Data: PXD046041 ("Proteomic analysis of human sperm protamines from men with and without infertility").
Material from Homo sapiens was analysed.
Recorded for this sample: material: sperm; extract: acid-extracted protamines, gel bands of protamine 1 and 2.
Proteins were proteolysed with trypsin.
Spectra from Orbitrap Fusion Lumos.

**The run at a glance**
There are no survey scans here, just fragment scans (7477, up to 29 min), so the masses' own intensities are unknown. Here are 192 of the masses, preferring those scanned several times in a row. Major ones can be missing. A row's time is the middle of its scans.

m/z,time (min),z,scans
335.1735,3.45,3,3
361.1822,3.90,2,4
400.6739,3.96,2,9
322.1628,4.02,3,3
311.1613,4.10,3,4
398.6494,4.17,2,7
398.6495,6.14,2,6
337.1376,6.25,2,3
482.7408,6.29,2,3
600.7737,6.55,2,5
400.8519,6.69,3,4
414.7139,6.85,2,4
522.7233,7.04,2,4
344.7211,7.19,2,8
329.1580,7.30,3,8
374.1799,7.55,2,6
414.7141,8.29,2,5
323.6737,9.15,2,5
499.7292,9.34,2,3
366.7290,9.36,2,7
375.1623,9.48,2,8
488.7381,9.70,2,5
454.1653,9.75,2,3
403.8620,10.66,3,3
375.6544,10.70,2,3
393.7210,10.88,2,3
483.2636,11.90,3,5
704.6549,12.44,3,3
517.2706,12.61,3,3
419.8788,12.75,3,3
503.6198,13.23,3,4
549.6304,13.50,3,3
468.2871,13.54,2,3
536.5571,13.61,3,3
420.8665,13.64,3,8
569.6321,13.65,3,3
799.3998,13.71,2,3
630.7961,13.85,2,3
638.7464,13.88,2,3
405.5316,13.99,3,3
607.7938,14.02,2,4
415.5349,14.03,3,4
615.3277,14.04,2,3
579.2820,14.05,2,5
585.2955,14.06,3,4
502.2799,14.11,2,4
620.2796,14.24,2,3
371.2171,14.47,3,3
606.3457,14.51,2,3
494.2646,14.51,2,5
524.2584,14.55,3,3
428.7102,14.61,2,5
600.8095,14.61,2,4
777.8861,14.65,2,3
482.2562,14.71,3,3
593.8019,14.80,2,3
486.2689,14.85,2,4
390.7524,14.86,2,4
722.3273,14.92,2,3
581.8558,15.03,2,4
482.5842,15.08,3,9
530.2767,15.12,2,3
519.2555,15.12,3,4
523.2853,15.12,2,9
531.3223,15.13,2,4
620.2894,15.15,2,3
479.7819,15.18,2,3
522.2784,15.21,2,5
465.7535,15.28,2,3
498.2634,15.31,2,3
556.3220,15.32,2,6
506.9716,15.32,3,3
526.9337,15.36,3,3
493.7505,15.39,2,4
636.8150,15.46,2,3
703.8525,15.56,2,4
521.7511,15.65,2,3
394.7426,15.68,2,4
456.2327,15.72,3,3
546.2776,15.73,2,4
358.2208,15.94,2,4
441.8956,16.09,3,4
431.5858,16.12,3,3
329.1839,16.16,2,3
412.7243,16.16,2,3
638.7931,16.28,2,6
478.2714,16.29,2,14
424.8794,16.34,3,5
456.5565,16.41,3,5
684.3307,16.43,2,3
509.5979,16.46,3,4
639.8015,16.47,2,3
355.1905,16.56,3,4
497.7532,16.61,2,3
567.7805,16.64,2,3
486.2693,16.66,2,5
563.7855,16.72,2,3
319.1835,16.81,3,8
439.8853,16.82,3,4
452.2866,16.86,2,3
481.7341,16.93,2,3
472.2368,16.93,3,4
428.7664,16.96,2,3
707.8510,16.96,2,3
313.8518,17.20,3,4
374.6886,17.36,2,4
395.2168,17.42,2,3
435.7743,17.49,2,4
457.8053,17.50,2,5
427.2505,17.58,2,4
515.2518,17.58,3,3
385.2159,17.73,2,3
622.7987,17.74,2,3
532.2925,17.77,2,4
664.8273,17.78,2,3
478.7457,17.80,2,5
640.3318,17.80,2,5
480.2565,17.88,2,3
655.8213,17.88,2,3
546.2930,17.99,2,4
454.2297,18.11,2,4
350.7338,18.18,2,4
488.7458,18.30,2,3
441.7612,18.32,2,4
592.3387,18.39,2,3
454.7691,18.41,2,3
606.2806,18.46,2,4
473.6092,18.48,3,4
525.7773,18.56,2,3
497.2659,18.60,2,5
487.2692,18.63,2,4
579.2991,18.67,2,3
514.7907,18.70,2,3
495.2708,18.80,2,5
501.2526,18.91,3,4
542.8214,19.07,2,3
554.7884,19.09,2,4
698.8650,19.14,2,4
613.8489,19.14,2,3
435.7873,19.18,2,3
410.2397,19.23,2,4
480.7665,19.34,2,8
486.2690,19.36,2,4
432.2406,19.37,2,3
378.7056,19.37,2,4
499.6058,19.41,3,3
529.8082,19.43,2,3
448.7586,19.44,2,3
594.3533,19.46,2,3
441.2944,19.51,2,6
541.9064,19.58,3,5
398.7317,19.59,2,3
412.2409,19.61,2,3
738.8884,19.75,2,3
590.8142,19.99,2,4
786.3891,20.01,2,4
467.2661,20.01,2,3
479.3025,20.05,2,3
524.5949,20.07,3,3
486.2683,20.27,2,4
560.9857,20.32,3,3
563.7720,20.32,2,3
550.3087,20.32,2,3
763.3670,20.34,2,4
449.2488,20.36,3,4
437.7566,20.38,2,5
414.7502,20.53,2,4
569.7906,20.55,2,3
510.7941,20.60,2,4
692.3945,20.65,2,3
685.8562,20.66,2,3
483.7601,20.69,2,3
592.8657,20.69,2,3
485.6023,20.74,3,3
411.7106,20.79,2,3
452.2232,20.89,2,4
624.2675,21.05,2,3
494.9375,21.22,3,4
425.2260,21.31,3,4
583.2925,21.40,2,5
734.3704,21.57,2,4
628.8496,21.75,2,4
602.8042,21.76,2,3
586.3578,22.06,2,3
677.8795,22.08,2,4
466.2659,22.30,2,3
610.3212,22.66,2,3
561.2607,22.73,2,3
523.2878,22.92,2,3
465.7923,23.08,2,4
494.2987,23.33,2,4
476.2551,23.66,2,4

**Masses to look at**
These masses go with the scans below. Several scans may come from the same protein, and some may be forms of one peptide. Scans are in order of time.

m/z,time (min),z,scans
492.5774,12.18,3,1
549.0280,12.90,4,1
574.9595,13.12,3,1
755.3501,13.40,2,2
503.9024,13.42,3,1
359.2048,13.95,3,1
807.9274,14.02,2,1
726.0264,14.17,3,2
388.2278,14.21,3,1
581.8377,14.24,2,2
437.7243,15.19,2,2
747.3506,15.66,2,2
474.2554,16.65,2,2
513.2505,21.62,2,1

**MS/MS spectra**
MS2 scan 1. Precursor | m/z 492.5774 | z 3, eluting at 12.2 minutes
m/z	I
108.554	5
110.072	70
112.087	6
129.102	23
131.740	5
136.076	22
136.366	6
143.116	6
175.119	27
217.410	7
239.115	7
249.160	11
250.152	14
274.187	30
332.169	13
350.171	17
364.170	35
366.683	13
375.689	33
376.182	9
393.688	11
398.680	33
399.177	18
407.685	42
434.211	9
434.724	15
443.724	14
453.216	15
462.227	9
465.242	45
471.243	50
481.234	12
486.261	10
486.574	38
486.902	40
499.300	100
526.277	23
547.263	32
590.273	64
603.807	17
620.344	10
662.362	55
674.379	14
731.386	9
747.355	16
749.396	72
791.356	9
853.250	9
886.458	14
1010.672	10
ID: RM[Oxidation]ASQHSYPLNR [0.90]
Source protein: Protein chibby homolog 2 (CBY2, Q8NA61)
Peak identities: 110.07 imm(H), 112.09 imm(R-NH3), 136.08 imm(Y), 175.12 y1+, 250.15 y4++, 364.17 b6++, 398.68 b7-H2O++, 399.18 b7-NH3++, 407.69 b7++, 434.72 y7-H2O++, 471.24 precursor-CH4SO+++, 486.57 precursor-H2O+++, 486.90 precursor-NH3+++, 499.30 y4+, 526.28 b5-CH4SO+, 590.27 b5+, 662.36 y5+, 731.39 y6-H2O+, 749.40 y6+, 886.46 y7+

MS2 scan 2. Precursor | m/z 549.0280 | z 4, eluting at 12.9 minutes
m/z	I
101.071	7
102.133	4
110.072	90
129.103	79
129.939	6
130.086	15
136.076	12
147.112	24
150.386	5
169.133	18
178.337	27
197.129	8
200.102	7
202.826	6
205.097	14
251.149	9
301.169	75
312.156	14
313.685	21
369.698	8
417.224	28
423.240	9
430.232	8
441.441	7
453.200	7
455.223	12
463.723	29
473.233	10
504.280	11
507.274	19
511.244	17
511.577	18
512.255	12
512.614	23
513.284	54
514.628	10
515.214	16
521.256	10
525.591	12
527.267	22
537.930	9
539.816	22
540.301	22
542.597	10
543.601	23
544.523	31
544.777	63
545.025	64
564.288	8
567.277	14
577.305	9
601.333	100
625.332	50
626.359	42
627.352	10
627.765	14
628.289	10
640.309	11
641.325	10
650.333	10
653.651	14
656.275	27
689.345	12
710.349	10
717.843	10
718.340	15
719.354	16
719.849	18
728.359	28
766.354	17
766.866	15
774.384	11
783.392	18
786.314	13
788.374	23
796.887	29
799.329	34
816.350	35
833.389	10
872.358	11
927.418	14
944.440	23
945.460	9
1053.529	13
ID: QADRESEKPVDSLHPGAGTAK [0.99]
Source protein: Spermatogenesis-associated protein 33 (SPATA33, Q96N06)
Peak identities: 101.07 a1+, 110.07 imm(H), 129.10 y1-H2O+, 130.09 y1-NH3+, 147.11 y1+, 169.13 internal PV-CO, 197.13 internal PV, 200.10 b2+, 251.15 internal LH, 301.17 y7++, 312.16 internal PVD, 369.70 y8++, 417.22 y13+++, 430.23 y5-NH3+, 455.22 internal PGAGTA, 463.72 b8-H2O++, 504.28 y6+, 512.26 b9-H2O++, 521.26 b9++, 527.27 y11++, 544.52 precursor-H2O++++, 544.78 precursor-NH3++++, 545.03 precursor-NH3++++ iso1, 601.33 y7+, 625.33 y13++, 628.29 b11++, 719.35 b13-H2O++, 719.85 b13-NH3++, 728.36 b13++, 788.37 b14-NH3++, 796.89 b14++, 799.33 b7-NH3+, 816.35 b7+, 927.42 b8-NH3+, 944.44 b8+, 1053.53 y11+

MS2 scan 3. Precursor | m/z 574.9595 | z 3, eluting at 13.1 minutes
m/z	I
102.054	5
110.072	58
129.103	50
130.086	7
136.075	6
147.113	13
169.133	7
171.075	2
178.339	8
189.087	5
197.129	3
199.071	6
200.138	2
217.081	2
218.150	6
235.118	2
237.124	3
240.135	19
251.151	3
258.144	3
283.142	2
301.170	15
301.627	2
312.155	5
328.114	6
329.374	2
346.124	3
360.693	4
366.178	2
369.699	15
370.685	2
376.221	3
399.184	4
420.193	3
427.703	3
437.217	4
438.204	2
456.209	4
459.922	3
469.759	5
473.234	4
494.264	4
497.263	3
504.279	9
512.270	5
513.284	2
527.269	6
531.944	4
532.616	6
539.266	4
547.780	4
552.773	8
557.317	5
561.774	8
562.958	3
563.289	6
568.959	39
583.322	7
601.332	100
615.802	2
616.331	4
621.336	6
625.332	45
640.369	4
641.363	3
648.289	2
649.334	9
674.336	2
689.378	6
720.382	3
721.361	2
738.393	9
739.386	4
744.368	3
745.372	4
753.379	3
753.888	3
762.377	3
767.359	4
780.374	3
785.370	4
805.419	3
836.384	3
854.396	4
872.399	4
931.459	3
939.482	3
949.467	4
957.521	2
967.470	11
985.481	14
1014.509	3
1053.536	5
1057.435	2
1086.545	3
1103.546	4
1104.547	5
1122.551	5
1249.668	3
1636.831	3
Compared with scan 2, the neutral mass is about 470.23 Da lighter. Shared peaks include that scan's y1+, y6+, y7+, y7++, y8++, y11+, y11++ and y13++. Moved by the same mass, divided by the ion's charge: scan 2's b7+ to 346.12 (b3+ here), b14++ to 561.77 (b10++ here).
ID: ESEKPVDSLHPGAGTAK [0.99]
Source protein: Spermatogenesis-associated protein 33 (SPATA33, Q96N06)
Peak identities: 102.05 a1+, 110.07 imm(H), 129.10 y1-H2O+, 130.09 y1-NH3+, 147.11 y1+, 169.13 internal PV-CO, 189.09 a2+, 197.13 internal PV, 199.07 b2-H2O+, 200.14 y2-H2O+, 217.08 b2+, 218.15 y2+, 235.12 internal HP, 240.14 internal EK-H2O, 251.15 internal LH, 258.14 internal EK, 283.14 internal PGAG, 301.17 y7++, 312.16 internal PVD, 328.11 b3-H2O+, 346.12 b3+, 360.69 y8-H2O++, 369.70 y8++, 376.22 y4+, 427.70 b8-H2O++, 456.21 b4-H2O+, 459.92 y14+++, 469.76 y10++, 504.28 y6+, 512.27 internal PVDSL, 527.27 y11++, 531.94 y16+++, 552.77 b10-H2O++, 561.77 b10++, 568.96 precursor-H2O+++, 583.32 y7-H2O+, 601.33 y7+, 616.33 y13-H2O++, 625.33 y13++, 649.33 internal PVDSLH, 674.34 b13++, 689.38 y14++, 720.38 y8-H2O+, 721.36 y8-NH3+, 738.39 y8+, 744.37 b15-H2O++, 753.38 b15++, 753.89 b15++ iso1, 767.36 b7-H2O+, 780.37 b16-NH3++, 785.37 b7+, 854.40 b8-H2O+, 872.40 b8+, 967.47 b9-H2O+, 985.48 b9+, 1053.54 y11+, 1104.55 b10-H2O+, 1122.55 b10+, 1249.67 y13+

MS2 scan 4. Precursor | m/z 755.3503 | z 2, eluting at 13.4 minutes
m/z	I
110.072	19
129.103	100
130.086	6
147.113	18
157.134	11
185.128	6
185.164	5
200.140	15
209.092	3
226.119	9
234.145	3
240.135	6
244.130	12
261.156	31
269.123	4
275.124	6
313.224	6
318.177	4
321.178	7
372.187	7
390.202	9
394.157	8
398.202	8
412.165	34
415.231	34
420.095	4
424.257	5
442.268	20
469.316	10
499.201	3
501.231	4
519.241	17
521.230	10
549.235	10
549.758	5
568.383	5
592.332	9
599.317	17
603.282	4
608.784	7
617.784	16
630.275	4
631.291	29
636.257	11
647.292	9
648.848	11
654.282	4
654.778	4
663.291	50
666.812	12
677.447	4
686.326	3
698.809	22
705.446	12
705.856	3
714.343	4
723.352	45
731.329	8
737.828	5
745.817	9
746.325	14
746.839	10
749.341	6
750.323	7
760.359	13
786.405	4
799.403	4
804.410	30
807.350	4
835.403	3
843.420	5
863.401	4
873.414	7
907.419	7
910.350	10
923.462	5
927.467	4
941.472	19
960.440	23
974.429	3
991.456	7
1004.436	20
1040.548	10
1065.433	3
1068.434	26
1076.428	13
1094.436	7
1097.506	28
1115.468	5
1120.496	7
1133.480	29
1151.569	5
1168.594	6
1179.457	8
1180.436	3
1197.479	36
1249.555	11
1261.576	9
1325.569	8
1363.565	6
ID: LAKEC[Carbamidomethyl]M[Oxidation]LQ[Deamidated]EENK [0.35]
Source protein: Protein chibby homolog 2 (CBY2, Q8NA61), if the peptide is right
Peak identities: 129.10 y1-H2O+, 130.09 y1-NH3+, 147.11 y1+, 157.13 a2+, 185.13 b2+, 244.13 y2-NH3+, 261.16 y2+, 313.22 b3+, 372.19 y3-H2O+, 390.20 y3+, 424.26 b4-H2O+, 442.27 b4+, 501.23 y4-H2O+, 519.24 y4+, 630.28 y5-H2O+, 631.29 y10-CH4SO++, 654.28 y10-H2O++, 654.78 y10-NH3++, 663.29 y10++, 666.81 y11-CH4SO++, 698.81 y11++, 723.35 precursor-CH4SO++, 731.33 b6-H2O+, 746.84 precursor-NH3++, 749.34 b6+, 927.47 b8-CH4SO+, 974.43 b8-NH3+, 991.46 b8+, 1004.44 y8-CH4SO+, 1068.43 y8+, 1120.50 b9+, 1133.48 y9-CH4SO+, 1179.46 y9-H2O+, 1180.44 y9-NH3+, 1197.48 y9+, 1249.56 b10+, 1261.58 y10-CH4SO+, 1325.57 y10+, 1363.57 b11+

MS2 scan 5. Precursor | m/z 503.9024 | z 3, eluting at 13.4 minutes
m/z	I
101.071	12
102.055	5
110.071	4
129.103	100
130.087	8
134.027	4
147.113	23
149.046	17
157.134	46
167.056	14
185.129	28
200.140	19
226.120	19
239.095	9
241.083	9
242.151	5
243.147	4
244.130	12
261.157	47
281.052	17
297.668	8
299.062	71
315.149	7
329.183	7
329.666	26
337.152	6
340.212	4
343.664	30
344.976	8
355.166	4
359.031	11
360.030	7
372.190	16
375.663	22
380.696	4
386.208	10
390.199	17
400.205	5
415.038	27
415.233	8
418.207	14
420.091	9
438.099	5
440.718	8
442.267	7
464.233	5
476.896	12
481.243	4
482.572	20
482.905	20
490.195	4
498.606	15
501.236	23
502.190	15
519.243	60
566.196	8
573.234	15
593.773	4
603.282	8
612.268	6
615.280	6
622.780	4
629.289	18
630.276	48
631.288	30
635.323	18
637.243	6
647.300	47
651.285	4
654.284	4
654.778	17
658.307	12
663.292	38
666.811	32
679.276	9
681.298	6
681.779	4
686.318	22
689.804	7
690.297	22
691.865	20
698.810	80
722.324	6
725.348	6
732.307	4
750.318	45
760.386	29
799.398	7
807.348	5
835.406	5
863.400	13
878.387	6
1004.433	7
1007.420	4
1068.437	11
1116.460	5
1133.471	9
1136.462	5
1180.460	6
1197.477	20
ID: unassigned

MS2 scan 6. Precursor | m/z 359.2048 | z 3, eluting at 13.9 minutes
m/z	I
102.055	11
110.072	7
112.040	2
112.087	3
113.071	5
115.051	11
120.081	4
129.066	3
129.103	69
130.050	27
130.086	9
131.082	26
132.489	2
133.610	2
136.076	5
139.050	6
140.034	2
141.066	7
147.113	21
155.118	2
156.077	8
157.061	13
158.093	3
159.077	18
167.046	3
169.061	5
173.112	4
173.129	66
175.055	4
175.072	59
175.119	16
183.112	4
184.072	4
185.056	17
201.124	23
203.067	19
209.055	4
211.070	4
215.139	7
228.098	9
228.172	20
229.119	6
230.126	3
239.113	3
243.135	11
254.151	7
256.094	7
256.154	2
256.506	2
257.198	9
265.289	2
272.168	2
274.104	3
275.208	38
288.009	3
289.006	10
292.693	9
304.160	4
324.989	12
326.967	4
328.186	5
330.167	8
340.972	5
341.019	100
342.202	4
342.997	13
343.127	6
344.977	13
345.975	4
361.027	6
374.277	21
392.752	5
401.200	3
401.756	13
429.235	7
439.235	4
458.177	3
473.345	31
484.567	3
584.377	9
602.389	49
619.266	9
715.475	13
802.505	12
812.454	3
ID: DSASLEVVKK [0.99]
Source protein: Protein chibby homolog 2 (CBY2, Q8NA61)
Peak identities: 102.06 imm(E), 129.10 y1-H2O+, 130.09 y1-NH3+, 147.11 y1+, 175.07 a2+, 185.06 b2-H2O+, 203.07 b2+, 256.09 b3-H2O+, 257.20 y2-H2O+, 274.10 b3+, 275.21 y2+, 292.69 y5-H2O++, 328.19 internal EVV, 330.17 internal SLE, 342.20 internal LEV, 343.13 b4-H2O+, 374.28 y3+, 392.75 y7-H2O++, 401.76 y7++, 429.24 internal SLEV, 473.35 y4+, 584.38 y5-H2O+, 602.39 y5+, 715.48 y6+, 802.51 y7+

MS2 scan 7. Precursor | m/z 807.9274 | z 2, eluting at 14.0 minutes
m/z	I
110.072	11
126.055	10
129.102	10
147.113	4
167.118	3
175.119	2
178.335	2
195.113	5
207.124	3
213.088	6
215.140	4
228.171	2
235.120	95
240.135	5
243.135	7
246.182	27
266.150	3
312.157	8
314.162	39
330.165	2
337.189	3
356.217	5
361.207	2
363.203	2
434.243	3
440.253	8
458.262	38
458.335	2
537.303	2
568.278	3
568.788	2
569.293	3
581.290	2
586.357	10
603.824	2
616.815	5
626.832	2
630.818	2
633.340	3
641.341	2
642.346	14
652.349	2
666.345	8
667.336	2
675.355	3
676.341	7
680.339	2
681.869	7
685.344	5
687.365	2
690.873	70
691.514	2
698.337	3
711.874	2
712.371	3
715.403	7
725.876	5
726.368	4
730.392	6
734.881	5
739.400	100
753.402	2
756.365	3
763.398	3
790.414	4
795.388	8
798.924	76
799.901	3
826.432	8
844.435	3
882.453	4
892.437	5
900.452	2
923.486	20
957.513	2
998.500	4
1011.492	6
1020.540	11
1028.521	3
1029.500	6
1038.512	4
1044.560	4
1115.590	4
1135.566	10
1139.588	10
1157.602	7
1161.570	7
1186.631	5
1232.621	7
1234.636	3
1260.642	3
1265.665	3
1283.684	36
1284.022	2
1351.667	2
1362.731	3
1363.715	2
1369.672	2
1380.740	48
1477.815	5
ID: HPPPAASLEEKPDVK [0.99]
Source protein: Spermatogenesis-associated protein 33 (SPATA33, Q96N06)
Peak identities: 110.07 imm(H), 129.10 y1-H2O+, 147.11 y1+, 167.12 internal PP-CO, 195.11 internal PP, 207.12 a2+, 213.09 internal PD, 215.14 internal LE-CO, 228.17 y2-H2O+, 235.12 b2+, 240.14 internal PAA, 243.14 internal LE, 246.18 y2+, 266.15 internal PPA, 312.16 internal PDV, 314.16 b3-H2O+, 330.17 internal SLE, 337.19 internal PPAA, 361.21 y3+, 363.20 internal PPPA, 434.24 internal PPPAA, 440.25 y4-H2O+, 458.26 y4+, 537.30 internal PPAASL, 569.29 internal PAASLE, 586.36 y5+, 633.34 y12-H2O++, 642.35 y12++, 676.34 b13-H2O++, 681.87 y13-H2O++, 685.34 b13++, 690.87 y13++, 715.40 y6+, 725.88 b14-H2O++, 726.37 b14-NH3++, 730.39 y14-H2O++, 734.88 b14++, 739.40 y14++, 753.40 b8-H2O+, 798.92 precursor-H2O++, 826.43 y7-H2O+, 844.44 y7+, 882.45 b9-H2O+, 900.45 b9+, 957.51 y8+, 1011.49 b10-H2O+, 1029.50 b10+, 1044.56 y9+, 1115.59 y10+, 1139.59 b11-H2O+, 1157.60 b11+, 1186.63 y11+, 1265.67 y12-H2O+, 1283.68 y12+, 1351.67 b13-H2O+, 1362.73 y13-H2O+, 1363.72 y13-NH3+, 1369.67 b13+, 1380.74 y13+

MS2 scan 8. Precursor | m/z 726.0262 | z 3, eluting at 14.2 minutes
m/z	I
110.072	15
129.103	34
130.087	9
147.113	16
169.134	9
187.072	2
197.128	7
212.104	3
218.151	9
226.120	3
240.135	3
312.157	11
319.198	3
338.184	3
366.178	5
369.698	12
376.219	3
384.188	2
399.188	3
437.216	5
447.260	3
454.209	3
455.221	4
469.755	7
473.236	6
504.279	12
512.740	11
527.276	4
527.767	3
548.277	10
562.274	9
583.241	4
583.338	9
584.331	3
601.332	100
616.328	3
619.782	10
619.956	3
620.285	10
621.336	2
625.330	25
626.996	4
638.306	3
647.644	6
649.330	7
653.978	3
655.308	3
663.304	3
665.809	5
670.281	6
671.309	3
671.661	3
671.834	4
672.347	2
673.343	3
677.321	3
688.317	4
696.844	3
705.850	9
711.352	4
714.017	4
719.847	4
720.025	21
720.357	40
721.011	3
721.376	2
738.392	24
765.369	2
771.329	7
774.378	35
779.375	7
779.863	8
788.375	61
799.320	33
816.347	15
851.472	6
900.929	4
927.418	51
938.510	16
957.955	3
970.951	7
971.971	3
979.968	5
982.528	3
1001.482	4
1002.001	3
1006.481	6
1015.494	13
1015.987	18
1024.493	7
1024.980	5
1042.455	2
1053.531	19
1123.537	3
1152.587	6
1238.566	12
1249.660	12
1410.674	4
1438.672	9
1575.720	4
Against scan 2, the neutral mass is about 17.03 Da lighter. Shared peaks include that scan's y1+, y6+, y7+, y8++, y11+, y11++ and y13++. Shifted by that mass, divided by the ion's charge: scan 2's b7+ to 799.32, b8+ to 927.42, b9++ to 512.74, b11++ to 619.78, b13++ to 719.85.
ID: [Gln->pyro-Glu]-QADRESEKPVDSLHPGAGTAK [0.99]
Source protein: Spermatogenesis-associated protein 33 (SPATA33, Q96N06)
Peak identities: 110.07 imm(H), 129.10 y1-H2O+, 130.09 y1-NH3+, 147.11 y1+, 169.13 internal PV-CO, 187.07 internal AD, 197.13 internal PV, 218.15 y2+, 226.12 internal PGA, 312.16 internal PVD, 319.20 y3+, 338.18 internal SLH, 369.70 y8++, 376.22 y4+, 384.19 internal PGAGT, 399.19 internal PVDS, 447.26 y5+, 454.21 b4+, 469.76 y10++, 504.28 y6+, 512.74 b9++, 527.28 y11++, 562.27 b10++, 583.24 b5+, 601.33 y7+, 616.33 y13-H2O++, 619.78 b11++, 620.29 b11++ iso1, 625.33 y13++, 627.00 y18+++, 649.33 internal PVDSLH, 663.30 b12++, 670.28 b6+, 719.85 b13++, 720.03 precursor-H2O+++, 720.36 precursor-NH3+++, 738.39 y8+, 771.33 a7+, 779.38 b14-H2O++, 779.86 b14-NH3++, 788.38 b14++, 799.32 b7+, 851.47 y9+, 900.93 b17++, 927.42 b8+, 938.51 y10+, 970.95 b19-H2O++, 979.97 b19++, 1006.48 b20-H2O++, 1015.49 b20++, 1015.99 b20++ iso1, 1024.49 y20-NH3++, 1053.53 y11+, 1123.54 b10+, 1152.59 y12+, 1238.57 b11+, 1249.66 y13+, 1438.67 b13+

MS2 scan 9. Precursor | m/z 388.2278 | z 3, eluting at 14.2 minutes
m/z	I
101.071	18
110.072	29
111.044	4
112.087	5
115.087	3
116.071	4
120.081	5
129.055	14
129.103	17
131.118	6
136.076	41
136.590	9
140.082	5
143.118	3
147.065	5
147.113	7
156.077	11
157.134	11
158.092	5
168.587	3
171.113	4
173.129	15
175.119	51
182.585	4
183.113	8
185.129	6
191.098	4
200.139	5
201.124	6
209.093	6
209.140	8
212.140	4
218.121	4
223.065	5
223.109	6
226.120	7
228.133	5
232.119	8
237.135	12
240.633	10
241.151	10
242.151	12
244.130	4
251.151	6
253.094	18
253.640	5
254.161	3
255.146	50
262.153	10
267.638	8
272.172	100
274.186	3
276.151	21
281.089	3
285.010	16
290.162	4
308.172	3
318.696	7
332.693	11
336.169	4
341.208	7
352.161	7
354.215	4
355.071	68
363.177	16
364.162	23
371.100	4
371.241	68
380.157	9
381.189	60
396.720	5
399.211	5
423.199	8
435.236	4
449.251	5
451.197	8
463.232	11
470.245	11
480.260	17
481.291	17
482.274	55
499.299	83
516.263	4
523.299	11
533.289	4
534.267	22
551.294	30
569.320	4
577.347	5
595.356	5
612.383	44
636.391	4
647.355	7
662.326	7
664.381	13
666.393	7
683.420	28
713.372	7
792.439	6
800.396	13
ID: KDHVALQVPR [0.99]
Source protein: Protein chibby homolog 2 (CBY2, Q8NA61)
Peak identities: 101.07 imm(Q), 110.07 imm(H), 112.09 imm(R-NH3), 136.59 y2++, 143.12 internal VA-CO, 157.13 internal AL-CO, 158.09 y1-NH3+, 171.11 internal VA, 175.12 y1+, 182.59 b3-NH3++, 185.13 internal AL, 191.10 b3++, 200.14 internal QV-CO, 209.14 internal HV-CO, 226.12 b2-H2O+, 228.13 internal QV, 232.12 b4-NH3++, 237.14 internal HV, 240.63 b4++, 242.15 internal LQ, 244.13 b2+, 253.09 internal DH, 254.16 y2-H2O+, 255.15 y2-NH3+, 267.64 b5-NH3++, 272.17 y2+, 276.15 b5++, 308.17 internal HVA, 332.69 b6++, 352.16 internal DHV, 354.22 y3-NH3+, 363.18 b3-H2O+, 364.16 b3-NH3+, 371.24 y3+, 381.19 b3+, 396.72 b7++, 423.20 internal DHVA, 463.23 b4-NH3+, 480.26 b4+, 481.29 y4-H2O+, 482.27 y4-NH3+, 499.30 y4+, 523.30 a5+, 533.29 b5-H2O+, 534.27 b5-NH3+, 551.29 b5+, 595.36 y5-NH3+, 612.38 y5+, 647.36 b6-NH3+, 664.38 b6+, 666.39 y6-NH3+, 683.42 y6+, 792.44 b7+

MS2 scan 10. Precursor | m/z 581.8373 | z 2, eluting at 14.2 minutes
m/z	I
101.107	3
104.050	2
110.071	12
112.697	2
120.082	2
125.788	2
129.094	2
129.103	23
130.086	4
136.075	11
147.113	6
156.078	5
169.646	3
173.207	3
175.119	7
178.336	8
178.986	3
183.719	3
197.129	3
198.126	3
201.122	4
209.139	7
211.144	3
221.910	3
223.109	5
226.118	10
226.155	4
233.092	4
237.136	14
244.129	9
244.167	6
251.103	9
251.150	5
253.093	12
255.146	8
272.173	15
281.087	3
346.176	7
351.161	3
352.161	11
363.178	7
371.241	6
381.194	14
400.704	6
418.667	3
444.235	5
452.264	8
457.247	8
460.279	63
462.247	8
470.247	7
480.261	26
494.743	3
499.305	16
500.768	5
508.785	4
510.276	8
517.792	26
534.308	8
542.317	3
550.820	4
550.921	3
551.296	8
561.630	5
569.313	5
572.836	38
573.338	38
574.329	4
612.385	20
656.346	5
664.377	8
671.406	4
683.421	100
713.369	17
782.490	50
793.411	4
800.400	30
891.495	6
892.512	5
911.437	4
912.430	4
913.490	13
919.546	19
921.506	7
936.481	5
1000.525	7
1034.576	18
Same neutral mass as scan 9, at another charge and at about the same time. Shared peaks include scan 9's b5+, b6+, y1+, y2+, y3+, y4+, y5+ and y6+.
ID: KDHVALQVPR [0.99]
Source protein: Protein chibby homolog 2 (CBY2, Q8NA61)
Peak identities: 101.11 a1+, 110.07 imm(H), 175.12 y1+, 197.13 internal VP, 209.14 internal HV-CO, 226.12 b2-H2O+, 237.14 internal HV, 244.13 b2+, 253.09 internal DH, 255.15 y2-NH3+, 272.17 y2+, 352.16 internal DHV, 363.18 b3-H2O+, 371.24 y3+, 381.19 b3+, 452.26 a4+, 460.28 y8++, 462.25 b4-H2O+, 480.26 b4+, 499.31 y4+, 508.79 y9-H2O++, 517.79 y9++, 551.30 b5+, 572.84 precursor-H2O++, 573.34 precursor-H2O++ iso1, 612.39 y5+, 664.38 b6+, 683.42 y6+, 782.49 y7+, 891.50 b8+, 919.55 y8+, 1034.58 y9+

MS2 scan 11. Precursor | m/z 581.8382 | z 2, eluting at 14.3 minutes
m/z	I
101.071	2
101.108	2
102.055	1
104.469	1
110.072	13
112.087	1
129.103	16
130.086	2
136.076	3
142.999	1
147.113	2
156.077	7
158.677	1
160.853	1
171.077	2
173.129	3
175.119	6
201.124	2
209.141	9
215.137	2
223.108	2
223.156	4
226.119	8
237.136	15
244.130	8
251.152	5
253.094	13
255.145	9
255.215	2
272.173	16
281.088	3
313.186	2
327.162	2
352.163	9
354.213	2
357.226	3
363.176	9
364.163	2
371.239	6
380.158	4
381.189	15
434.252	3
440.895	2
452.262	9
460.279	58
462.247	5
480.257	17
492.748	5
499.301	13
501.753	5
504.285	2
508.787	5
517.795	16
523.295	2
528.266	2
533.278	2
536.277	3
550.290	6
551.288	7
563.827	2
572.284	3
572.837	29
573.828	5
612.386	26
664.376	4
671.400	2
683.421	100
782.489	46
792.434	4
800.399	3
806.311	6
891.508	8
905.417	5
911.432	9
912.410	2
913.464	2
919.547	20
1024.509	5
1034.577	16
Same neutral mass as scan 9, at another charge and at about the same time. Shared peaks include that scan's b6+, b7+, y1+, y2+, y3+, y4+, y5+ and y6+.
ID: KDHVALQVPR [0.99]
Source protein: Protein chibby homolog 2 (CBY2, Q8NA61)
Peak identities: 101.07 imm(Q), 101.11 a1+, 110.07 imm(H), 112.09 imm(R-NH3), 175.12 y1+, 209.14 internal HV-CO, 226.12 b2-H2O+, 237.14 internal HV, 244.13 b2+, 253.09 internal DH, 255.15 y2-NH3+, 272.17 y2+, 313.19 internal ALQ, 352.16 internal DHV, 354.21 y3-NH3+, 363.18 b3-H2O+, 364.16 b3-NH3+, 371.24 y3+, 381.19 b3+, 452.26 a4+, 460.28 y8++, 462.25 b4-H2O+, 480.26 b4+, 499.30 y4+, 508.79 y9-H2O++, 517.80 y9++, 533.28 b5-H2O+, 551.29 b5+, 572.84 precursor-H2O++, 612.39 y5+, 664.38 b6+, 683.42 y6+, 782.49 y7+, 792.43 b7+, 891.51 b8+, 919.55 y8+, 1034.58 y9+

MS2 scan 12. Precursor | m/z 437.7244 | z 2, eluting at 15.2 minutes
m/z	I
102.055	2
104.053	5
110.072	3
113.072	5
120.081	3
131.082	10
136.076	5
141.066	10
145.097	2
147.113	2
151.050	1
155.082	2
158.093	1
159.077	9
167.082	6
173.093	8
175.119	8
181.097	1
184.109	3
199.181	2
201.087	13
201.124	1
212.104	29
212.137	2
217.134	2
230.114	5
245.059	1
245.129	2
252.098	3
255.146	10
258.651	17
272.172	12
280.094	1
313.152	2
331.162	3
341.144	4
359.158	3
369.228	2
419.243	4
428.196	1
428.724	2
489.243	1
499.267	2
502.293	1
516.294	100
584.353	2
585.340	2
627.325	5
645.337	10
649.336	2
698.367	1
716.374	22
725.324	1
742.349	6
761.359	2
ID: GTAEPFPR [0.99]
Source protein: Protein chibby homolog 2 (CBY2, Q8NA61)
Peak identities: 102.06 imm(E), 120.08 imm(F), 131.08 a2+, 141.07 b2-H2O+, 145.10 internal TA-CO, 155.08 internal TA-H2O, 158.09 y1-NH3+, 159.08 b2+, 173.09 internal TA, 175.12 y1+, 201.09 internal AE, 212.10 b3-H2O+, 217.13 internal PF-CO, 230.11 b3+, 245.13 internal PF, 255.15 y2-NH3+, 258.65 y4++, 272.17 y2+, 331.16 a4+, 341.14 b4-H2O+, 359.16 b4+, 419.24 y3+, 428.72 precursor-H2O++, 499.27 y4-NH3+, 516.29 y4+, 627.33 y5-H2O+, 645.34 y5+, 698.37 y6-H2O+, 716.37 y6+

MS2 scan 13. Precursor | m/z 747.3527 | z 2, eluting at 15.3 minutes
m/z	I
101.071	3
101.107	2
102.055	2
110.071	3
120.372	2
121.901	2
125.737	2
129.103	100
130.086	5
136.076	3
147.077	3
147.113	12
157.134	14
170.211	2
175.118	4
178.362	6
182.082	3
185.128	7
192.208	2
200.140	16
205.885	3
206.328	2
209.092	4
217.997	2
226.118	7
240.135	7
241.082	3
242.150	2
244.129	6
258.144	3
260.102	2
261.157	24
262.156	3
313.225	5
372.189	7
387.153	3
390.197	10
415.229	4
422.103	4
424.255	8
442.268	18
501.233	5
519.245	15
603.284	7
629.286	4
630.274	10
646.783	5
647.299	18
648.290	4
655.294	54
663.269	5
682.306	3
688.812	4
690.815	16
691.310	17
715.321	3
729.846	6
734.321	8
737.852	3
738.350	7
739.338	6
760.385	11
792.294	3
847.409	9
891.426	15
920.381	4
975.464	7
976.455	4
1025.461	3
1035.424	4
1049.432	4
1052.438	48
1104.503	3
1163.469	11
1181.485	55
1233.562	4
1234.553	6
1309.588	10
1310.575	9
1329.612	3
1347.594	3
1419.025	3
ID: no peptide assigned

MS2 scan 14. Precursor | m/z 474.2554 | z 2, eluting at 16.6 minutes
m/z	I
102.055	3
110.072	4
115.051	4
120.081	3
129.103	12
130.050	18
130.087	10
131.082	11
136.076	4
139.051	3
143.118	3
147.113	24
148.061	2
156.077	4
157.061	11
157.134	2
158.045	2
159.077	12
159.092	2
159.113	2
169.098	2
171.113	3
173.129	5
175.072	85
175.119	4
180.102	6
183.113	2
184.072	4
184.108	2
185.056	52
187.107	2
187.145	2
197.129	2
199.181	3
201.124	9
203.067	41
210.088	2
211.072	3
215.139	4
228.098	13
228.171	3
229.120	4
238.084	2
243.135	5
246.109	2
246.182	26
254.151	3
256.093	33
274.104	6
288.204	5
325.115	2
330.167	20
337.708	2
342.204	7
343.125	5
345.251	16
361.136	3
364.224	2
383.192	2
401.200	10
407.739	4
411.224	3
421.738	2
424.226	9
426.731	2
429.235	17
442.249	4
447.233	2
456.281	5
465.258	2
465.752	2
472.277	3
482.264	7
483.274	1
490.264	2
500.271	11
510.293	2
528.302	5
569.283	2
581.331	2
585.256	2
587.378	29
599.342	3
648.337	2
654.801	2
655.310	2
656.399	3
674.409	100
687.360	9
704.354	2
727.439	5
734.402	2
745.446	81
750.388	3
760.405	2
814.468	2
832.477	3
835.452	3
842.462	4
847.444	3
Compared with scan 6, this peptide measures about 128.10 Da lighter. Shared peaks include that scan's b2+, b3+ and y1+. Shifted by that mass, divided by the ion's charge: scan 6's y3+ to 246.18 (y2+ here), y4+ to 345.25 (y3+ here), y6+ to 587.38 (y5+ here), y7+ to 674.41 (y6+ here), y7++ to 337.71 (y6++ here).
ID: DSASLEVVK [0.99]
Source protein: Protein chibby homolog 2 (CBY2, Q8NA61)
Peak identities: 102.06 imm(E), 129.10 y1-H2O+, 130.09 y1-NH3+, 131.08 internal SA-CO, 147.11 y1+, 159.08 internal SA, 173.13 internal SL-CO, 175.07 a2+, 183.11 internal SL-H2O, 185.06 b2-H2O+, 201.12 internal SL, 203.07 b2+, 215.14 internal LE-CO, 228.17 y2-H2O+, 229.12 internal EV, 243.14 internal LE, 246.11 a3+, 246.18 y2+, 256.09 b3-H2O+, 274.10 b3+, 330.17 internal SLE, 337.71 y6++, 342.20 internal LEV, 343.13 b4-H2O+, 345.25 y3+, 361.14 b4+, 364.22 y7-H2O++, 401.20 internal ASLE, 407.74 y8-H2O++, 429.24 internal SLEV, 456.28 y4-H2O+, 585.26 b6-H2O+, 587.38 y5+, 656.40 y6-H2O+, 674.41 y6+, 727.44 y7-H2O+, 745.45 y7+, 814.47 y8-H2O+, 832.48 y8+

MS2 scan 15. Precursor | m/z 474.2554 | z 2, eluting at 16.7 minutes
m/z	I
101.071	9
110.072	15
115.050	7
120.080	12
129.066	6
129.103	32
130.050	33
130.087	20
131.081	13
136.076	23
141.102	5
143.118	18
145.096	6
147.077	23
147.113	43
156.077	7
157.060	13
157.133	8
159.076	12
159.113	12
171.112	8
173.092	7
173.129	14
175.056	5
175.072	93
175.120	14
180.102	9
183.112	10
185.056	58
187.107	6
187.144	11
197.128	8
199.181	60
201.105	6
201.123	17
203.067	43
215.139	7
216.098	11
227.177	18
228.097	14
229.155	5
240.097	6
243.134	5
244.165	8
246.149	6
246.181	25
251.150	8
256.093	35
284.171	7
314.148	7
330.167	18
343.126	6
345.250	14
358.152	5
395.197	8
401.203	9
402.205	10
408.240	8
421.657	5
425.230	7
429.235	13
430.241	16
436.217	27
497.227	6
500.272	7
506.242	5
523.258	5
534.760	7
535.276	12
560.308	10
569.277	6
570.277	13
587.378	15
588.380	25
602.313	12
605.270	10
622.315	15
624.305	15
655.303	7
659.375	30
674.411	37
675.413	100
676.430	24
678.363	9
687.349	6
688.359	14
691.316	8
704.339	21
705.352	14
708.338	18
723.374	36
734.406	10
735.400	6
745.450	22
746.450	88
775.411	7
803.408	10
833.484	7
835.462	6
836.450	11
The same precursor as scan 14 and at about the same time. Recurring here: that scan's b2+, y1+, y2+, y3+, y5+, y6+ and y7+.
ID: DSASLEVVK [0.99]
Source protein: Protein chibby homolog 2 (CBY2, Q8NA61)
Peak identities: 129.10 y1-H2O+, 130.09 y1-NH3+, 147.11 y1+, 175.07 a2+, 185.06 b2-H2O+, 203.07 b2+, 229.16 y2-NH3+, 246.18 y2+, 256.09 b3-H2O+, 330.17 internal SLE, 343.13 b4-H2O+, 345.25 y3+, 401.20 internal ASLE, 429.24 internal SLEV, 587.38 y5+, 674.41 y6+, 745.45 y7+

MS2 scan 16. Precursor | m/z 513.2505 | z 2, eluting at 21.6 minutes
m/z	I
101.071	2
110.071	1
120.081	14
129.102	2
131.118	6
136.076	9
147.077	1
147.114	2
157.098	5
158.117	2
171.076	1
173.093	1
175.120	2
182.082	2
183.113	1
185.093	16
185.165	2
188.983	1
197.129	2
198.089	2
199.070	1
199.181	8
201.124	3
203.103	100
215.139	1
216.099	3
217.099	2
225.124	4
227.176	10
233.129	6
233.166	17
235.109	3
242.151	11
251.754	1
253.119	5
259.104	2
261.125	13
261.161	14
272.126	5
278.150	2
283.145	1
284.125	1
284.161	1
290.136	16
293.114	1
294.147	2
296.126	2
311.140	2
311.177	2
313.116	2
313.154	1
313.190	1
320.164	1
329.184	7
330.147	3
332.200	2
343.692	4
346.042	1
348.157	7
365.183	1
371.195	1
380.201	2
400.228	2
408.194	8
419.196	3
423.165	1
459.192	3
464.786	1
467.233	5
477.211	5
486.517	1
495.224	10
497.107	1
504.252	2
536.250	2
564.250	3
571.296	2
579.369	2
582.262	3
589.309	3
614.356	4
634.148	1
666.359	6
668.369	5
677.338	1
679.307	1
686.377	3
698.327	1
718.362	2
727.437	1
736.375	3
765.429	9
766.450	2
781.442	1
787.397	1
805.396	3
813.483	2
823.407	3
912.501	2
ID: LQSPYFSPS [0.98]
Source protein: Protein chibby homolog 2 (CBY2, Q8NA61)
Peak identities: 101.07 imm(Q), 120.08 imm(F), 136.08 imm(Y), 185.09 y2-H2O+, 198.09 internal QS-H2O, 203.10 y2+, 216.10 internal QS, 217.10 internal FS-H2O, 225.12 b2-NH3+, 233.13 internal PY-CO, 235.11 internal FS, 242.15 b2+, 261.13 internal PY, 272.13 y3-H2O+, 283.15 internal YF-CO, 290.14 y3+, 311.14 internal YF, 311.18 b3-H2O+, 313.15 internal QSP, 329.18 b3+, 330.15 internal SPY-H2O, 348.16 internal SPY, 408.19 internal PYF, 419.20 y4-H2O+, 495.22 internal SPYF, 504.25 precursor-H2O++, 571.30 b5-H2O+, 582.26 y5-H2O+, 589.31 b5+, 679.31 y6-H2O+, 718.36 b6-H2O+, 736.38 b6+, 805.40 b7-H2O+, 823.41 b7+

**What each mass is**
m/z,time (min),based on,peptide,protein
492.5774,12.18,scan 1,RM[Oxidation]ASQHSYPLNR,CBY2
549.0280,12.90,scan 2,QADRESEKPVDSLHPGAGTAK,SPATA33
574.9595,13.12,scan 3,ESEKPVDSLHPGAGTAK,SPATA33
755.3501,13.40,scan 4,LAKEC[Carbamidomethyl]M[Oxidation]LQ[Deamidated]EENK (only a guess),"CBY2, if the peptide is right"
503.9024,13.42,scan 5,not assigned,-
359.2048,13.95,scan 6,DSASLEVVKK,CBY2
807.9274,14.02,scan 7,HPPPAASLEEKPDVK,SPATA33
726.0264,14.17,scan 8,[Gln->pyro-Glu]-QADRESEKPVDSLHPGAGTAK,SPATA33
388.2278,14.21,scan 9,KDHVALQVPR,CBY2
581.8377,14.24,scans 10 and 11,KDHVALQVPR,CBY2
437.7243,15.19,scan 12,GTAEPFPR,CBY2
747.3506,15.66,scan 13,not assigned,-
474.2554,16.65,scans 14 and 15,DSASLEVVK,CBY2
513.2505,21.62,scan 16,LQSPYFSPS,CBY2

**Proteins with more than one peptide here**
- Scans 1, 6, 9, 10, 11, 12, 14, 15 and 16: 6 peptides of Protein chibby homolog 2 (CBY2, Q8NA61). These scans cover residues 54-61, 83-94, 142-150 and 222-240 of its 448 residues. Scan 4 may belong here too.
- Scans 2, 3, 7 and 8: 3 peptides of Spermatogenesis-associated protein 33 (SPATA33, Q96N06). These scans cover residues 40-75 of its 139 residues.